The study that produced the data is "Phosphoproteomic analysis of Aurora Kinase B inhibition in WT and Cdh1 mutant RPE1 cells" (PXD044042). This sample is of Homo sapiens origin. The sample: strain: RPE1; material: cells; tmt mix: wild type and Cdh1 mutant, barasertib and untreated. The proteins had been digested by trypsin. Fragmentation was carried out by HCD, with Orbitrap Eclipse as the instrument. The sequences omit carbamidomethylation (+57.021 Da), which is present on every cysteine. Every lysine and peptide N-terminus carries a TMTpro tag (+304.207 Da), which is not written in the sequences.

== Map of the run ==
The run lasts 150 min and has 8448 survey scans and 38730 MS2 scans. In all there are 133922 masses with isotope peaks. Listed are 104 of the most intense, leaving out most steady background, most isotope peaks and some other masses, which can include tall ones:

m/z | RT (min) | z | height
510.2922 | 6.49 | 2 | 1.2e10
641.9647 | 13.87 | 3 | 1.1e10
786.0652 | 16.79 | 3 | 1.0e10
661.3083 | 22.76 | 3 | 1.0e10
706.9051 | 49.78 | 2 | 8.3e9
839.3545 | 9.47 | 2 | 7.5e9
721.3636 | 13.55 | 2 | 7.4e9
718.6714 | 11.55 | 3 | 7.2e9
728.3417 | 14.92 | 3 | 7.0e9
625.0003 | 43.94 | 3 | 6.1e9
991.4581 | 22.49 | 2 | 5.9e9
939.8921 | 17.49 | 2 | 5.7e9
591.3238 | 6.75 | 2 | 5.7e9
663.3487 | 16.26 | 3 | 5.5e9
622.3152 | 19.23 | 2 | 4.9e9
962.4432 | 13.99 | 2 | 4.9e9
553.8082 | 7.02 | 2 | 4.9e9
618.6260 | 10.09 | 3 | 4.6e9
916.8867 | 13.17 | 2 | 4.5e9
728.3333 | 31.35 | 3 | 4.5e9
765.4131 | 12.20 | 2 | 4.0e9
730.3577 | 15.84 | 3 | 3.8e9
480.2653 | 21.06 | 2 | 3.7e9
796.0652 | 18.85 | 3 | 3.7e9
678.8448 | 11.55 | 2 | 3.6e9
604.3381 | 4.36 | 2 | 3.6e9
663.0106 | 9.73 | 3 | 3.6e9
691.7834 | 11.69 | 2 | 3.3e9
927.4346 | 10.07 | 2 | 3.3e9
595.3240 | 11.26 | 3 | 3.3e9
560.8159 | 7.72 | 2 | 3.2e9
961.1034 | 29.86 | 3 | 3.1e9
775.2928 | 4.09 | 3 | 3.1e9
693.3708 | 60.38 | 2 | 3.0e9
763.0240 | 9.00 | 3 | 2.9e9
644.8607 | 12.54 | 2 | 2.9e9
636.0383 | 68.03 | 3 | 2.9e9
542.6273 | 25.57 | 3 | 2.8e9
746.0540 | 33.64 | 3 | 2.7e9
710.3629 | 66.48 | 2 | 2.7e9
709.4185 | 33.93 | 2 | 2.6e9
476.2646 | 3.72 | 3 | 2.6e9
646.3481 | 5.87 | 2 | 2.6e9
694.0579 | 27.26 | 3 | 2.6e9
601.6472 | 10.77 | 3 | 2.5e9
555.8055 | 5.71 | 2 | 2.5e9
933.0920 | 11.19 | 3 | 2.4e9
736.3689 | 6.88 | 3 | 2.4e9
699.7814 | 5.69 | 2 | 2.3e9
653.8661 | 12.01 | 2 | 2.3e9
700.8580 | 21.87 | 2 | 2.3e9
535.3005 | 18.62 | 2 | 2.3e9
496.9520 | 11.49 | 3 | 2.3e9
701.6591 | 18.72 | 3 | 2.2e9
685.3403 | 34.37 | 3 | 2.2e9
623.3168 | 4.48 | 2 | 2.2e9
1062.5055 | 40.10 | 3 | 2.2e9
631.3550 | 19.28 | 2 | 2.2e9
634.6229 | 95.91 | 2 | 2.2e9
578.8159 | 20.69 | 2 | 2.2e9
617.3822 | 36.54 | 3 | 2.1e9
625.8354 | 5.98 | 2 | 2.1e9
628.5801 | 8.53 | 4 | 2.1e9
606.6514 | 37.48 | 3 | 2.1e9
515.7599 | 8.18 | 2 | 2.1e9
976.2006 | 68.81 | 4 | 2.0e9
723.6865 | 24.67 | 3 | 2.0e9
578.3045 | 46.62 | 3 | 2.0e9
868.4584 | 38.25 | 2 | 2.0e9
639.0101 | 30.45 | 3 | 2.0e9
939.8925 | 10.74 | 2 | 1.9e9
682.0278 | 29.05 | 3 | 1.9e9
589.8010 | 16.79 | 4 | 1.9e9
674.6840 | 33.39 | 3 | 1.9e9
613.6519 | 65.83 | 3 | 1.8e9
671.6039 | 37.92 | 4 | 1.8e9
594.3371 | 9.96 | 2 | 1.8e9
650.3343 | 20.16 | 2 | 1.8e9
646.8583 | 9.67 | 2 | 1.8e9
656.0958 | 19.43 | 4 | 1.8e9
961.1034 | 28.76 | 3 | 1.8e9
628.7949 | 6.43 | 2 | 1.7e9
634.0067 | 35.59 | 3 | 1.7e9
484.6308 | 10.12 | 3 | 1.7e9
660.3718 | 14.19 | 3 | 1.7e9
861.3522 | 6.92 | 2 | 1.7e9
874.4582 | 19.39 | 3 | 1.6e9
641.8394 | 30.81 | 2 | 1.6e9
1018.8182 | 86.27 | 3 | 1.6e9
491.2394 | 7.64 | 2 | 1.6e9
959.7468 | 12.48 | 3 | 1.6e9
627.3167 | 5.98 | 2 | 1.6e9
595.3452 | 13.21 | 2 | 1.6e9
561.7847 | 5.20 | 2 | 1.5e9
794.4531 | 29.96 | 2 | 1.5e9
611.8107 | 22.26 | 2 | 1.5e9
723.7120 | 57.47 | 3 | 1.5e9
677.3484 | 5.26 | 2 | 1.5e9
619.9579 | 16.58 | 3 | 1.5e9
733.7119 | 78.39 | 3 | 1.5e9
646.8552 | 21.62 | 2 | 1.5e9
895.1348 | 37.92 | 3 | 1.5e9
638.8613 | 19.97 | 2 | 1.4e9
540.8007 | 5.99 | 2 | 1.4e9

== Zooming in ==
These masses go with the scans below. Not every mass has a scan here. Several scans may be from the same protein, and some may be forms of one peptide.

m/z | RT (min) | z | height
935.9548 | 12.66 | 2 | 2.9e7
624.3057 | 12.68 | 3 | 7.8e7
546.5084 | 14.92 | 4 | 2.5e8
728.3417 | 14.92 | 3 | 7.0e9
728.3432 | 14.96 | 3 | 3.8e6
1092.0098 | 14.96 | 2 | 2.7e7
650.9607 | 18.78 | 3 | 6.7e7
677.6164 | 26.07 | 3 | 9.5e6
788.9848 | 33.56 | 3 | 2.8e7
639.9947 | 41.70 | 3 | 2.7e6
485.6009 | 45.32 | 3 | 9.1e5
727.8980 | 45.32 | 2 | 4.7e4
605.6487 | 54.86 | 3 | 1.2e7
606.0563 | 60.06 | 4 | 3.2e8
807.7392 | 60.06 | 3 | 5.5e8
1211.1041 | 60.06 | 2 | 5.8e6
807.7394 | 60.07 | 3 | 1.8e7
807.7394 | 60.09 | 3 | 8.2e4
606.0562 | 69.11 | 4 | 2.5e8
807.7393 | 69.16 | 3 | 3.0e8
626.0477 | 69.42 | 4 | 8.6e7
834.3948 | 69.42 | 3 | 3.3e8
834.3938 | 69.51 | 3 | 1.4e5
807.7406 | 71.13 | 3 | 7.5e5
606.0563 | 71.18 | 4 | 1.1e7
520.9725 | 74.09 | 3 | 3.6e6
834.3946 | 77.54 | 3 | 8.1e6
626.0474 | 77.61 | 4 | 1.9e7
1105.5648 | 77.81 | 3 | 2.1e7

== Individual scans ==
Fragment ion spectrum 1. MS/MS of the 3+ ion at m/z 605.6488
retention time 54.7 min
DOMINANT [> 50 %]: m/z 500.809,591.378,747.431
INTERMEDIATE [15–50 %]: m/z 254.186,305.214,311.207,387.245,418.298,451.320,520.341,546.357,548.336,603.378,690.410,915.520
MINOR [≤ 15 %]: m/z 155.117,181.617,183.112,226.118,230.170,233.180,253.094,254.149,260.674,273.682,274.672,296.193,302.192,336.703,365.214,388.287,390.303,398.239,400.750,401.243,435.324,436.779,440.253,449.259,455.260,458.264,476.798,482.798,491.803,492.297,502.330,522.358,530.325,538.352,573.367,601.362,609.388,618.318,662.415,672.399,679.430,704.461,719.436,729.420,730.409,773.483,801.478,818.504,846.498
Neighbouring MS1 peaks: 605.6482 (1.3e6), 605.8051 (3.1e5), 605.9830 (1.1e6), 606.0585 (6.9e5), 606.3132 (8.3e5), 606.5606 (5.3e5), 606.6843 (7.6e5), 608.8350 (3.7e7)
Sequences that fit:
1. LQGSGVS(ph)LAS(ph)K - firm, 99%
Explained peaks:
260.674: y2-H3PO4^2
296.193: y3-H3PO4^2
305.214: cleaved tag
390.303: a1
418.298: b1
451.320: y1
520.341: y2-H3PO4
546.357: b2
591.378: y3-H3PO4
603.378: b3
618.318: y2
662.415: a4
672.399: b4-H2O
690.410: b4
704.461: y4-H3PO4
719.436: a5
729.420: b5-H2O
730.409: b5-NH3
747.431: b5
818.504: a6
846.498: b6
915.520: b7-H3PO4

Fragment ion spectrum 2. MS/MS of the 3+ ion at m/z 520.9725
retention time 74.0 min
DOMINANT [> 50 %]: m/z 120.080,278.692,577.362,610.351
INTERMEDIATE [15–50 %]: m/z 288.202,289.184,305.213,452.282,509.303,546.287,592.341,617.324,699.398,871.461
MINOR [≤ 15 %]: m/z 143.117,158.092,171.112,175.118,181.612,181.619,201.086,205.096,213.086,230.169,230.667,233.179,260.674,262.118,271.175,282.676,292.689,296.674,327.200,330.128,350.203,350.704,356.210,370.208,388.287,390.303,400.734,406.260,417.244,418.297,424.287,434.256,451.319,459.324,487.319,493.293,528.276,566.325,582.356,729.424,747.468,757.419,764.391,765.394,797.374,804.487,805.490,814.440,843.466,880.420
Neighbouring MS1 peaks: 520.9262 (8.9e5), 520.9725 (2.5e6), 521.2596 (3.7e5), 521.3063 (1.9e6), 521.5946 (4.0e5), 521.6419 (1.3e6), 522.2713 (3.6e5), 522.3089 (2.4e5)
Sequences that fit:
1. FGTFGGLGS(-h2o)K - good, 90%
Explained peaks:
120.080: Imm-F
143.117: int. GL-CO
171.112: int. GL
205.096: int. FG
260.674: y2^2
262.118: int. FGG
289.184: y3^2
305.213: cleaved tag
424.287: a1
451.319: y1
452.282: b1
509.303: b2
577.362: y3
582.356: a3
592.341: b3-H2O
610.351: b3
729.424: a4
747.468: y5
757.419: b4
804.487: y6
814.440: b5
843.466: a6
871.461: b6

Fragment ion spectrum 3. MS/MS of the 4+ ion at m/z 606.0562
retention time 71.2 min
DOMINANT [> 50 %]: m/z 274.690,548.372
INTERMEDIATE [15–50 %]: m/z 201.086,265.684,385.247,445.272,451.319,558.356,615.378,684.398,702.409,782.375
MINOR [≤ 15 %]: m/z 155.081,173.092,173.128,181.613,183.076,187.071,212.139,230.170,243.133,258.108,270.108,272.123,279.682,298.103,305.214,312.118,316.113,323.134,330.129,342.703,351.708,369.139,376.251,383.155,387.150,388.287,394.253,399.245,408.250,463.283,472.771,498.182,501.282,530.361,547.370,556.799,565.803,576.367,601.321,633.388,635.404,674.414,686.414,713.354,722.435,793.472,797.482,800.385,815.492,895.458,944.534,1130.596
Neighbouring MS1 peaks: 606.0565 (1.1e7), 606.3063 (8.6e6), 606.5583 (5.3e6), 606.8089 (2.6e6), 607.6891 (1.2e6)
Sequences that fit:
1. AS(ph)LGSLEGEAEAEASSPK - firm, 99%
Explained peaks:
173.092: int. EA-CO
183.076: int. EA-H2O
187.071: int. EG
201.086: int. EA
243.133: int. LE
258.108: int. GEA
272.123: int. AEA
274.690: y2^2
298.103: int. EGE-H2O
305.214: cleaved tag
312.118: int. EAE-H2O
316.113: int. EGE
330.129: int. EAE
376.251: b1
387.150: int. EGEA
445.272: b2-H3PO4
451.319: y1
530.361: y2-H2O
548.372: y2
558.356: b3-H3PO4
615.378: b4-H3PO4
635.404: y3
702.409: b5-H3PO4
713.354: b4
722.435: y4
782.375: b5-H2O
793.472: y5
800.385: b5
815.492: b6-H3PO4
895.458: b6-H2O
944.534: b7-H3PO4
1130.596: b9-H3PO4

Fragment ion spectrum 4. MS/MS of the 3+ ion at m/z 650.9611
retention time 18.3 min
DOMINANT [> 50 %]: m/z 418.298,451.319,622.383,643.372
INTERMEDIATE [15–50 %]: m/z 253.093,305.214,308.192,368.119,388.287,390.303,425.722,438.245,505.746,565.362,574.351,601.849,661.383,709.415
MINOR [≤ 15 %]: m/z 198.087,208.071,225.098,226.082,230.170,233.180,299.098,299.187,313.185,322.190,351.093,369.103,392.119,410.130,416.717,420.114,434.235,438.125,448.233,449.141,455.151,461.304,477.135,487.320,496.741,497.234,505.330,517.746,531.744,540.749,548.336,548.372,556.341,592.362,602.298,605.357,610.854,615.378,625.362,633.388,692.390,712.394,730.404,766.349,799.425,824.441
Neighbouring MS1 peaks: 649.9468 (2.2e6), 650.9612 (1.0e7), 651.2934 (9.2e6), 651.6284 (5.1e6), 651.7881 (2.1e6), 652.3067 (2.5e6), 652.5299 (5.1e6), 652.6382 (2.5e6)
Sequences that fit:
1. LSSS(ph)S(ph)SNDSGNK - speculative, 30%
2. LSSS(ph)SS(ph)NDSGNK - speculative, 30%
3. LSSSS(ph)S(ph)NDSGNK - speculative, 25%
Explained peaks (top candidate):
305.214: cleaved tag
390.303: a1
418.298: b1
451.319: y1
487.320: b2-H2O
505.330: b2
548.336: y2-NH3
565.362: y2
574.351: b3-H2O
592.362: b3
605.357: y3-NH3
622.383: y3
661.383: b4-H3PO4
692.390: y4-NH3
709.415: y4
824.441: y5

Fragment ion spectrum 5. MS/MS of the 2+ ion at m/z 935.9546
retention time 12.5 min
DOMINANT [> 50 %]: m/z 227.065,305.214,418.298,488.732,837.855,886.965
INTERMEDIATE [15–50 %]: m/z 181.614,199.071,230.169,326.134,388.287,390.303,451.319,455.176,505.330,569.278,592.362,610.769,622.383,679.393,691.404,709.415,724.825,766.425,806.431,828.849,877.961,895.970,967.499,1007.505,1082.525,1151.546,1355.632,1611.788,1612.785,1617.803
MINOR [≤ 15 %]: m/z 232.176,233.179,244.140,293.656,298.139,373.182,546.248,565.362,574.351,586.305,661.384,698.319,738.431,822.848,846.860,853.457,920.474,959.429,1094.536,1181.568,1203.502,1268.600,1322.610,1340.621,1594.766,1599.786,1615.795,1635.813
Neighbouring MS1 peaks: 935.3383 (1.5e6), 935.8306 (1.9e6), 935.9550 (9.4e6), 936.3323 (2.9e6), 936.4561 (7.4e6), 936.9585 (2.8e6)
Sequences that fit:
1. LSSSSSNDS(ph)GNK - firm, 99%
Explained peaks:
305.214: cleaved tag
390.303: a1
418.298: b1
451.319: y1
505.330: b2
565.362: y2
574.351: b3-H2O
592.362: b3
622.383: y3
661.384: b4-H2O
679.393: b4
691.404: y4-H3PO4
738.431: a5
766.425: b5
806.431: y5-H3PO4
853.457: b6
886.965: parent-H3PO4^2
920.474: y6-H3PO4
967.499: b7
1007.505: y7-H3PO4
1082.525: b8
1094.536: y8-H3PO4
1151.546: b9-H3PO4
1181.568: y9-H3PO4
1268.600: y10-H3PO4
1322.610: b11-H3PO4
1355.632: y11-H3PO4

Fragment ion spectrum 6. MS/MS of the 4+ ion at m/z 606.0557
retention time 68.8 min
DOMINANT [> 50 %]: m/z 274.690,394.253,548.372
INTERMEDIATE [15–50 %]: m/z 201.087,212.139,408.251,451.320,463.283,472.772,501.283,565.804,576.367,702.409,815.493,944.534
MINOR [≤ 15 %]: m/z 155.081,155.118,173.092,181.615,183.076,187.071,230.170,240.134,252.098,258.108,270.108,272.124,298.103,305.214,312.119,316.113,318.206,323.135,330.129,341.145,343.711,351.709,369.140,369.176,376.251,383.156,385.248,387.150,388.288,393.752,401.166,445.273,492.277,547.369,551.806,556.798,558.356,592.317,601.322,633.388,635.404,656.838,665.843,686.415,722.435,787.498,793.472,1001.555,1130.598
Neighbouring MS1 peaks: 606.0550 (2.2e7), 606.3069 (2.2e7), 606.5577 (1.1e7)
The same precursor as scan 3, but 2 min earlier. A modification may sit on another residue here, which would move the fragments between the two sites. The peaks in common include scan 3's b1, y1, y2, y2^2, y3, y4 and y5.
Sequences that fit:
1. ASLGS(ph)LEGEAEAEASSPK - firm, 99%
Explained peaks:
173.092: int. EA-CO
183.076: int. EA-H2O
187.071: int. EG
201.087: int. EA
258.108: int. GEA
272.124: int. AEA
274.690: y2^2
298.103: int. EGE-H2O
305.214: cleaved tag
312.119: int. EAE-H2O
316.113: int. EGE
318.206: y3^2
330.129: int. EAE
376.251: b1
387.150: int. EGEA
401.166: int. EAEA
445.273: b2-H2O
451.320: y1
463.283: b2
548.372: y2
558.356: b3-H2O
576.367: b3
633.388: b4
635.404: y3
702.409: b5-H3PO4
722.435: y4
793.472: y5
815.493: b6-H3PO4
944.534: b7-H3PO4
1001.555: b8-H3PO4
1130.598: b9-H3PO4

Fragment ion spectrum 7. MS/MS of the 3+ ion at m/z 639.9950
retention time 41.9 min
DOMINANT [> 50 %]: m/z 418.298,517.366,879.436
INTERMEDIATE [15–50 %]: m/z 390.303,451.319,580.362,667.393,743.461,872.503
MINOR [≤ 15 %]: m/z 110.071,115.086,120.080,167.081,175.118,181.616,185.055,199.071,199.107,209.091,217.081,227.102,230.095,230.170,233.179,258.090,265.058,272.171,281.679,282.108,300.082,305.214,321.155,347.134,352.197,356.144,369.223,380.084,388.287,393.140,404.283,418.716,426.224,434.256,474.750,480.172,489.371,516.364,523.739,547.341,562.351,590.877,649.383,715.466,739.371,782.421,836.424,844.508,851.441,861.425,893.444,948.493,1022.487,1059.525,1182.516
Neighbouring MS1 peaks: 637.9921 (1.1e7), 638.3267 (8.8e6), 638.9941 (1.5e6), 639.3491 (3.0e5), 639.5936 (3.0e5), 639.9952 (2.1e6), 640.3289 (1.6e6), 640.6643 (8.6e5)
Sequences that fit:
1. IVPEEPS(ph)DSEK - firm, 99%
Explained peaks:
199.071: int. SE-H2O
199.107: int. PE-CO
209.091: int. PE-H2O
217.081: int. SE
227.102: int. PE
265.058: int. PS(ph)
281.679: y2-H2O^2
305.214: cleaved tag
356.144: int. PEE
380.084: int. PS(ph)D
390.303: a1
418.298: b1
426.224: y5-H3PO4^2
451.319: y1
474.750: y6-H3PO4^2
489.371: a2
517.366: b2
523.739: y6^2
562.351: y2-H2O
580.362: y2
649.383: y3-H2O
667.393: y3
715.466: a4
743.461: b4
782.421: y4
844.508: a5
851.441: y5-H3PO4
872.503: b5
948.493: y6-H3PO4

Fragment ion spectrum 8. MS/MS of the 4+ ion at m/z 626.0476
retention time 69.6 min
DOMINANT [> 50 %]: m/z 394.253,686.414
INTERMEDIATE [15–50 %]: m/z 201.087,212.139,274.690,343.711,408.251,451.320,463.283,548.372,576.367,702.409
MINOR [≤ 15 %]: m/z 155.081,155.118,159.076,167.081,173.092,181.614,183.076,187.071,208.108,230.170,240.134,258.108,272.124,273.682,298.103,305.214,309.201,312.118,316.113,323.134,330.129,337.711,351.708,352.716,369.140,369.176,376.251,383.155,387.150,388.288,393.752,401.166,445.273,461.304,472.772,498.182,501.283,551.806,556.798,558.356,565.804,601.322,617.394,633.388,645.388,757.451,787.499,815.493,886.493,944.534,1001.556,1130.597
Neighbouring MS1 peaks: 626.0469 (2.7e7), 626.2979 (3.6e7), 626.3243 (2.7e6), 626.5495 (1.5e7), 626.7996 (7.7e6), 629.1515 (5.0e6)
Relative to scan 3, the neutral mass is about 79.97 Da heavier. The peaks in common include scan 3's b1, y1, y2 and y2^2.
Sequences that fit:
1. ASLGS(ph)LEGEAEAEASS(ph)PK - firm, 99%
Explained peaks:
258.108: int. GEA
272.124: int. AEA
274.690: y2^2
298.103: int. EGE-H2O
305.214: cleaved tag
309.201: y3-H3PO4^2
312.118: int. EAE-H2O
316.113: int. EGE
330.129: int. EAE
352.716: y4-H3PO4^2
376.251: b1
387.150: int. EGEA
401.166: int. EAEA
445.273: b2-H2O
451.320: y1
463.283: b2
548.372: y2
558.356: b3-H2O
576.367: b3
617.394: y3-H3PO4
633.388: b4
702.409: b5-H3PO4
815.493: b6-H3PO4
944.534: b7-H3PO4
1001.556: b8-H3PO4
1130.597: b9-H3PO4

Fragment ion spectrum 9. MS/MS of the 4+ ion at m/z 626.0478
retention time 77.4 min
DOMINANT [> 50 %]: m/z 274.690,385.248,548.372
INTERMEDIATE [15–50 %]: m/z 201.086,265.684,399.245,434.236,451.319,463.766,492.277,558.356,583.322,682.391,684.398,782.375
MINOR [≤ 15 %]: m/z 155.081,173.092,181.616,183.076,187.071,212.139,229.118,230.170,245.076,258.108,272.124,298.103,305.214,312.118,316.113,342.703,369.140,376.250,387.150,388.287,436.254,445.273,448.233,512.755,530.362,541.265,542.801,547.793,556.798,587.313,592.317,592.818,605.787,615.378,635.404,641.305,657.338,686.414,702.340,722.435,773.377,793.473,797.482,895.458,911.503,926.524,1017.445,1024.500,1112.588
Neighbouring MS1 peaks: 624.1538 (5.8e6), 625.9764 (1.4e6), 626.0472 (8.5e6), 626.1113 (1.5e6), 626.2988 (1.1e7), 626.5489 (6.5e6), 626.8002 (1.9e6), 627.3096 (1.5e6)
The same precursor as scan 8, but 8 min later. A modification may sit on another residue here, which would move the fragments between the two sites. The peaks in common include scan 8's b1, y1, y2 and y2^2.
Sequences that fit:
1. AS(ph)LGS(ph)LEGEAEAEASSPK - firm, 99%
Explained peaks:
258.108: int. GEA
272.124: int. AEA
274.690: y2^2
298.103: int. EGE-H2O
305.214: cleaved tag
316.113: int. EGE
376.250: b1
387.150: int. EGEA
445.273: b2-H3PO4
451.319: y1
530.362: y2-H2O
548.372: y2
558.356: b3-H3PO4
615.378: b4-H3PO4
635.404: y3
722.435: y4
782.375: b5-H3PO4
793.473: y5
895.458: b6-H3PO4
1024.500: b7-H3PO4

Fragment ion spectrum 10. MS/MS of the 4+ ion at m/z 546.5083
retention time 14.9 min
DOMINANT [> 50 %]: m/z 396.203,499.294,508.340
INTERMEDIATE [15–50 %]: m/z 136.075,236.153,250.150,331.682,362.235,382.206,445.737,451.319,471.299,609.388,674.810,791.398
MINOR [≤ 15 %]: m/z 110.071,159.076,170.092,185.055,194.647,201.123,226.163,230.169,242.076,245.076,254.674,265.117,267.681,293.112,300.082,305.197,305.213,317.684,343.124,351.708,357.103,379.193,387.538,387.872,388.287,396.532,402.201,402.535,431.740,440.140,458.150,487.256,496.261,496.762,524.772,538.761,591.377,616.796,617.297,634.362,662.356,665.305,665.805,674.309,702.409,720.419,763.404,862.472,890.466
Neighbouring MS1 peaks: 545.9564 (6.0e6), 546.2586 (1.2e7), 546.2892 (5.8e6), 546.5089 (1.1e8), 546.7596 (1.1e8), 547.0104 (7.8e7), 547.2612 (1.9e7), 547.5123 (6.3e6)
Sequences that fit:
1. GHYEVTGS(ph)DDETGK - good, 85%
2. GHYEVT(ph)GSDDETGK - speculative, 10%
Explained peaks (top candidate):
110.071: Imm-H
136.075: Imm-Y
159.076: int. TG
201.123: int. VT
226.163: y1^2
245.076: int. DE
250.150: b2^2
254.674: y2^2
265.117: int. YE-CO
293.112: int. YE
305.197: y3^2
305.213: cleaved tag
331.682: b3^2
362.235: b1
396.203: b4^2
445.737: b5^2
451.319: y1
471.299: a2
487.256: b6-H2O^2
496.261: b6^2
496.762: b6^2 M+1
499.294: b2
508.340: y2
524.772: b7^2
591.377: y3-H2O
609.388: y3
616.796: b9-H3PO4^2
617.297: b9-H3PO4^2 M+1
634.362: a3
662.356: b3
674.309: b10-H3PO4^2
674.810: b10-H3PO4^2 M+1
720.419: y4-H2O
763.404: a4
791.398: b4
862.472: a5
890.466: b5

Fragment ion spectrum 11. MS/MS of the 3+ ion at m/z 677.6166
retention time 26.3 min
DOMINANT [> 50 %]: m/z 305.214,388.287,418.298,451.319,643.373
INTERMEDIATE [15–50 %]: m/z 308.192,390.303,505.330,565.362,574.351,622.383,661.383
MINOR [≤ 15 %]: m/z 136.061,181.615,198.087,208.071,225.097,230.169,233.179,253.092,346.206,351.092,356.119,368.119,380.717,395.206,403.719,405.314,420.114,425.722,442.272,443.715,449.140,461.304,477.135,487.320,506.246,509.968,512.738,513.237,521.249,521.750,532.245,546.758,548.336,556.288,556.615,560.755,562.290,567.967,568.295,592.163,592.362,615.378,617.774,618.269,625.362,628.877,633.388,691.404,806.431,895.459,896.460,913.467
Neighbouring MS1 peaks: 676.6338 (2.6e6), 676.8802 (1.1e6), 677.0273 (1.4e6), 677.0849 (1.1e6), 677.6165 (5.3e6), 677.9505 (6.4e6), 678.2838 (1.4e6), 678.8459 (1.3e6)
Sequences that fit:
1. LSSS(ph)SS(ph)NDS(ph)GNK - tentative, 40%
2. LSSS(ph)S(ph)SNDS(ph)GNK - speculative, 30%
3. LSSSS(ph)S(ph)NDS(ph)GNK - speculative, 20%
Explained peaks (top candidate):
305.214: cleaved tag
346.206: y4-H3PO4^2
390.303: a1
403.719: y5-H3PO4^2
418.298: b1
451.319: y1
487.320: b2-H2O
505.330: b2
548.336: y2-NH3
565.362: y2
574.351: b3-H2O
592.362: b3
622.383: y3
661.383: b4-H3PO4
691.404: y4-H3PO4
806.431: y5-H3PO4

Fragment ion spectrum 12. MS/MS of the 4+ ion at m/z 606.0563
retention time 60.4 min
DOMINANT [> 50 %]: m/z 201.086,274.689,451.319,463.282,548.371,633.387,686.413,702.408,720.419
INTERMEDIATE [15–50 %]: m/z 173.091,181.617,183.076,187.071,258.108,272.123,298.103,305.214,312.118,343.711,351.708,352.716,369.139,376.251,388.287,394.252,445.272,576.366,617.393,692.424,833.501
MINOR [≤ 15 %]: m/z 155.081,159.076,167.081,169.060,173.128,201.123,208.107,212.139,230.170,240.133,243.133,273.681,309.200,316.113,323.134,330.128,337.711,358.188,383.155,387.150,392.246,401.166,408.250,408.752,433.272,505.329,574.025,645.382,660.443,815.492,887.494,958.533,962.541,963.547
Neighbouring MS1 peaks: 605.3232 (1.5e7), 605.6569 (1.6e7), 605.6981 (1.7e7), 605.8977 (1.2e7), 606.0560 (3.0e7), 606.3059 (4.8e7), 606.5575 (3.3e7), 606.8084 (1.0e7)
Same precursor as scan 3, but 11 min earlier. A modification may sit on another residue here, which would move the fragments between the two sites. The peaks in common include that scan's b1, y1, y2 and y2^2.
Sequences that fit:
1. ASLGSLEGEAEAEASS(ph)PK - firm, 99%
Explained peaks:
159.076: int. AS
169.060: int. EG-H2O
173.091: int. EA-CO
173.128: int. SL-CO
183.076: int. EA-H2O
187.071: int. EG
201.086: int. EA
201.123: int. SL
243.133: int. LE
258.108: int. GEA
272.123: int. AEA
274.689: y2^2
298.103: int. EGE-H2O
305.214: cleaved tag
309.200: y3-H3PO4^2
312.118: int. EAE-H2O
316.113: int. EGE
330.128: int. EAE
352.716: y4-H3PO4^2
358.188: y3^2
376.251: b1
387.150: int. EGEA
401.166: int. EAEA
445.272: b2-H2O
451.319: y1
463.282: b2
548.371: y2
576.366: b3
617.393: y3-H3PO4
633.387: b4
692.424: a5
702.408: b5-H2O
720.419: b5
815.492: b6-H2O
833.501: b6
962.541: b7
963.547: b7 M+1

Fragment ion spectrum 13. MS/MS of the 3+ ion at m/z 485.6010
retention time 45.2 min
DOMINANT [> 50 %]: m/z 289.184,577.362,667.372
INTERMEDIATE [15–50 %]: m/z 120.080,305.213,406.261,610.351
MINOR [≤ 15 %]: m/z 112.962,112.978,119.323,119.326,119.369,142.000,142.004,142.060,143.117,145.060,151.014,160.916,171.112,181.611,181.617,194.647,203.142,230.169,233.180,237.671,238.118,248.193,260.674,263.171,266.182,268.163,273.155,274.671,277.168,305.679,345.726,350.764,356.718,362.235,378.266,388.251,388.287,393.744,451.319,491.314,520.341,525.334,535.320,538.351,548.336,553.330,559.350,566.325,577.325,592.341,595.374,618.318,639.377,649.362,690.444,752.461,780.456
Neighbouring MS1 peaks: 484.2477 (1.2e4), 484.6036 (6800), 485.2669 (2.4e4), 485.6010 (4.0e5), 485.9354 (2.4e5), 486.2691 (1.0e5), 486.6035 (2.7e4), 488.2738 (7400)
Sequences that fit:
1. TFGGLGS(ph)K - firm, 99%
Explained peaks:
120.080: Imm-F
143.117: int. GL-CO
171.112: int. GL
260.674: y2-H3PO4^2
289.184: y3-H3PO4^2
305.213: cleaved tag
345.726: y4-H3PO4^2
378.266: a1
406.261: b1
451.319: y1
520.341: y2-H3PO4
525.334: a2
535.320: b2-H2O
553.330: b2
577.362: y3-H3PO4
592.341: b3-H2O
610.351: b3
618.318: y2
639.377: a4
649.362: b4-H2O
667.372: b4
690.444: y4-H3PO4
752.461: a5
780.456: b5

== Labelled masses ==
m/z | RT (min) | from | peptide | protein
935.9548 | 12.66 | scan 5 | LSSSSSNDS(ph)GNK | AHNAK
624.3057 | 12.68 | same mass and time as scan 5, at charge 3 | LSSSSSNDS(ph)GNK | AHNAK
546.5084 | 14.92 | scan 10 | GHYEVTGS(ph)DDETGK (site uncertain) | AHNAK
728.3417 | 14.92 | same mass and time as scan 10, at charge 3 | GHYEVTGS(ph)DDETGK (site uncertain) | AHNAK
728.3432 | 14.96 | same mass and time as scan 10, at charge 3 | GHYEVTGS(ph)DDETGK (site uncertain) | AHNAK
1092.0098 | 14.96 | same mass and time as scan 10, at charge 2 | GHYEVTGS(ph)DDETGK (site uncertain) | AHNAK
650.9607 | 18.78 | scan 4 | LSSS(ph)S(ph)SNDSGNK (site uncertain) | AHNAK
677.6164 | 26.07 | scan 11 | LSSS(ph)SS(ph)NDS(ph)GNK (site uncertain) | AHNAK
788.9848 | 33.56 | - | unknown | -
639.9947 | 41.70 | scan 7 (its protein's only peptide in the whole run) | IVPEEPS(ph)DSEK | PPP1R15B (rests on one peptide)
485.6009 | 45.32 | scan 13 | TFGGLGS(ph)K | AHNAK
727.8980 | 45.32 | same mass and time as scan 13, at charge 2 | TFGGLGS(ph)K | AHNAK
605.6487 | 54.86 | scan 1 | LQGSGVS(ph)LAS(ph)K | AHNAK
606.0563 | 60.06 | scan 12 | ASLGSLEGEAEAEASS(ph)PK | AHNAK
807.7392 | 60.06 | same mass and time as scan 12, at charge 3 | ASLGSLEGEAEAEASS(ph)PK | AHNAK
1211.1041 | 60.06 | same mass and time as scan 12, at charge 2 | ASLGSLEGEAEAEASS(ph)PK | AHNAK
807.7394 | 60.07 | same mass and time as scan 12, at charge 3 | ASLGSLEGEAEAEASS(ph)PK | AHNAK
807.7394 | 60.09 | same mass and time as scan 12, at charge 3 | ASLGSLEGEAEAEASS(ph)PK | AHNAK
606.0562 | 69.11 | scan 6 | ASLGS(ph)LEGEAEAEASSPK | AHNAK
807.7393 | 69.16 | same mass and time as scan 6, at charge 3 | ASLGS(ph)LEGEAEAEASSPK | AHNAK
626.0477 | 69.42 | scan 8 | ASLGS(ph)LEGEAEAEASS(ph)PK | AHNAK
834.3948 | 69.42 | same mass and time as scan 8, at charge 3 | ASLGS(ph)LEGEAEAEASS(ph)PK | AHNAK
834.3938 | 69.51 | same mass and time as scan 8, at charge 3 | ASLGS(ph)LEGEAEAEASS(ph)PK | AHNAK
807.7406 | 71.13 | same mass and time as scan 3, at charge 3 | AS(ph)LGSLEGEAEAEASSPK | AHNAK
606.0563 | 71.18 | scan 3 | AS(ph)LGSLEGEAEAEASSPK | AHNAK
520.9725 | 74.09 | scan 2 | FGTFGGLGS(-h2o)K | AHNAK
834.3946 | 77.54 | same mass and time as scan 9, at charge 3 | AS(ph)LGS(ph)LEGEAEAEASSPK | AHNAK
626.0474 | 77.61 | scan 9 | AS(ph)LGS(ph)LEGEAEAEASSPK | AHNAK
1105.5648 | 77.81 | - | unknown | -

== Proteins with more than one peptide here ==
- Scans 1, 2, 3, 4, 5, 6, 8, 9, 10, 11, 12 and 13: 6 peptides of Neuroblast differentiation-associated protein AHNAK (AHNAK, Q09666). These scans cover residues 5748-5765, 5822-5831, 5834-5858 and 5862-5873 of its 5890 residues.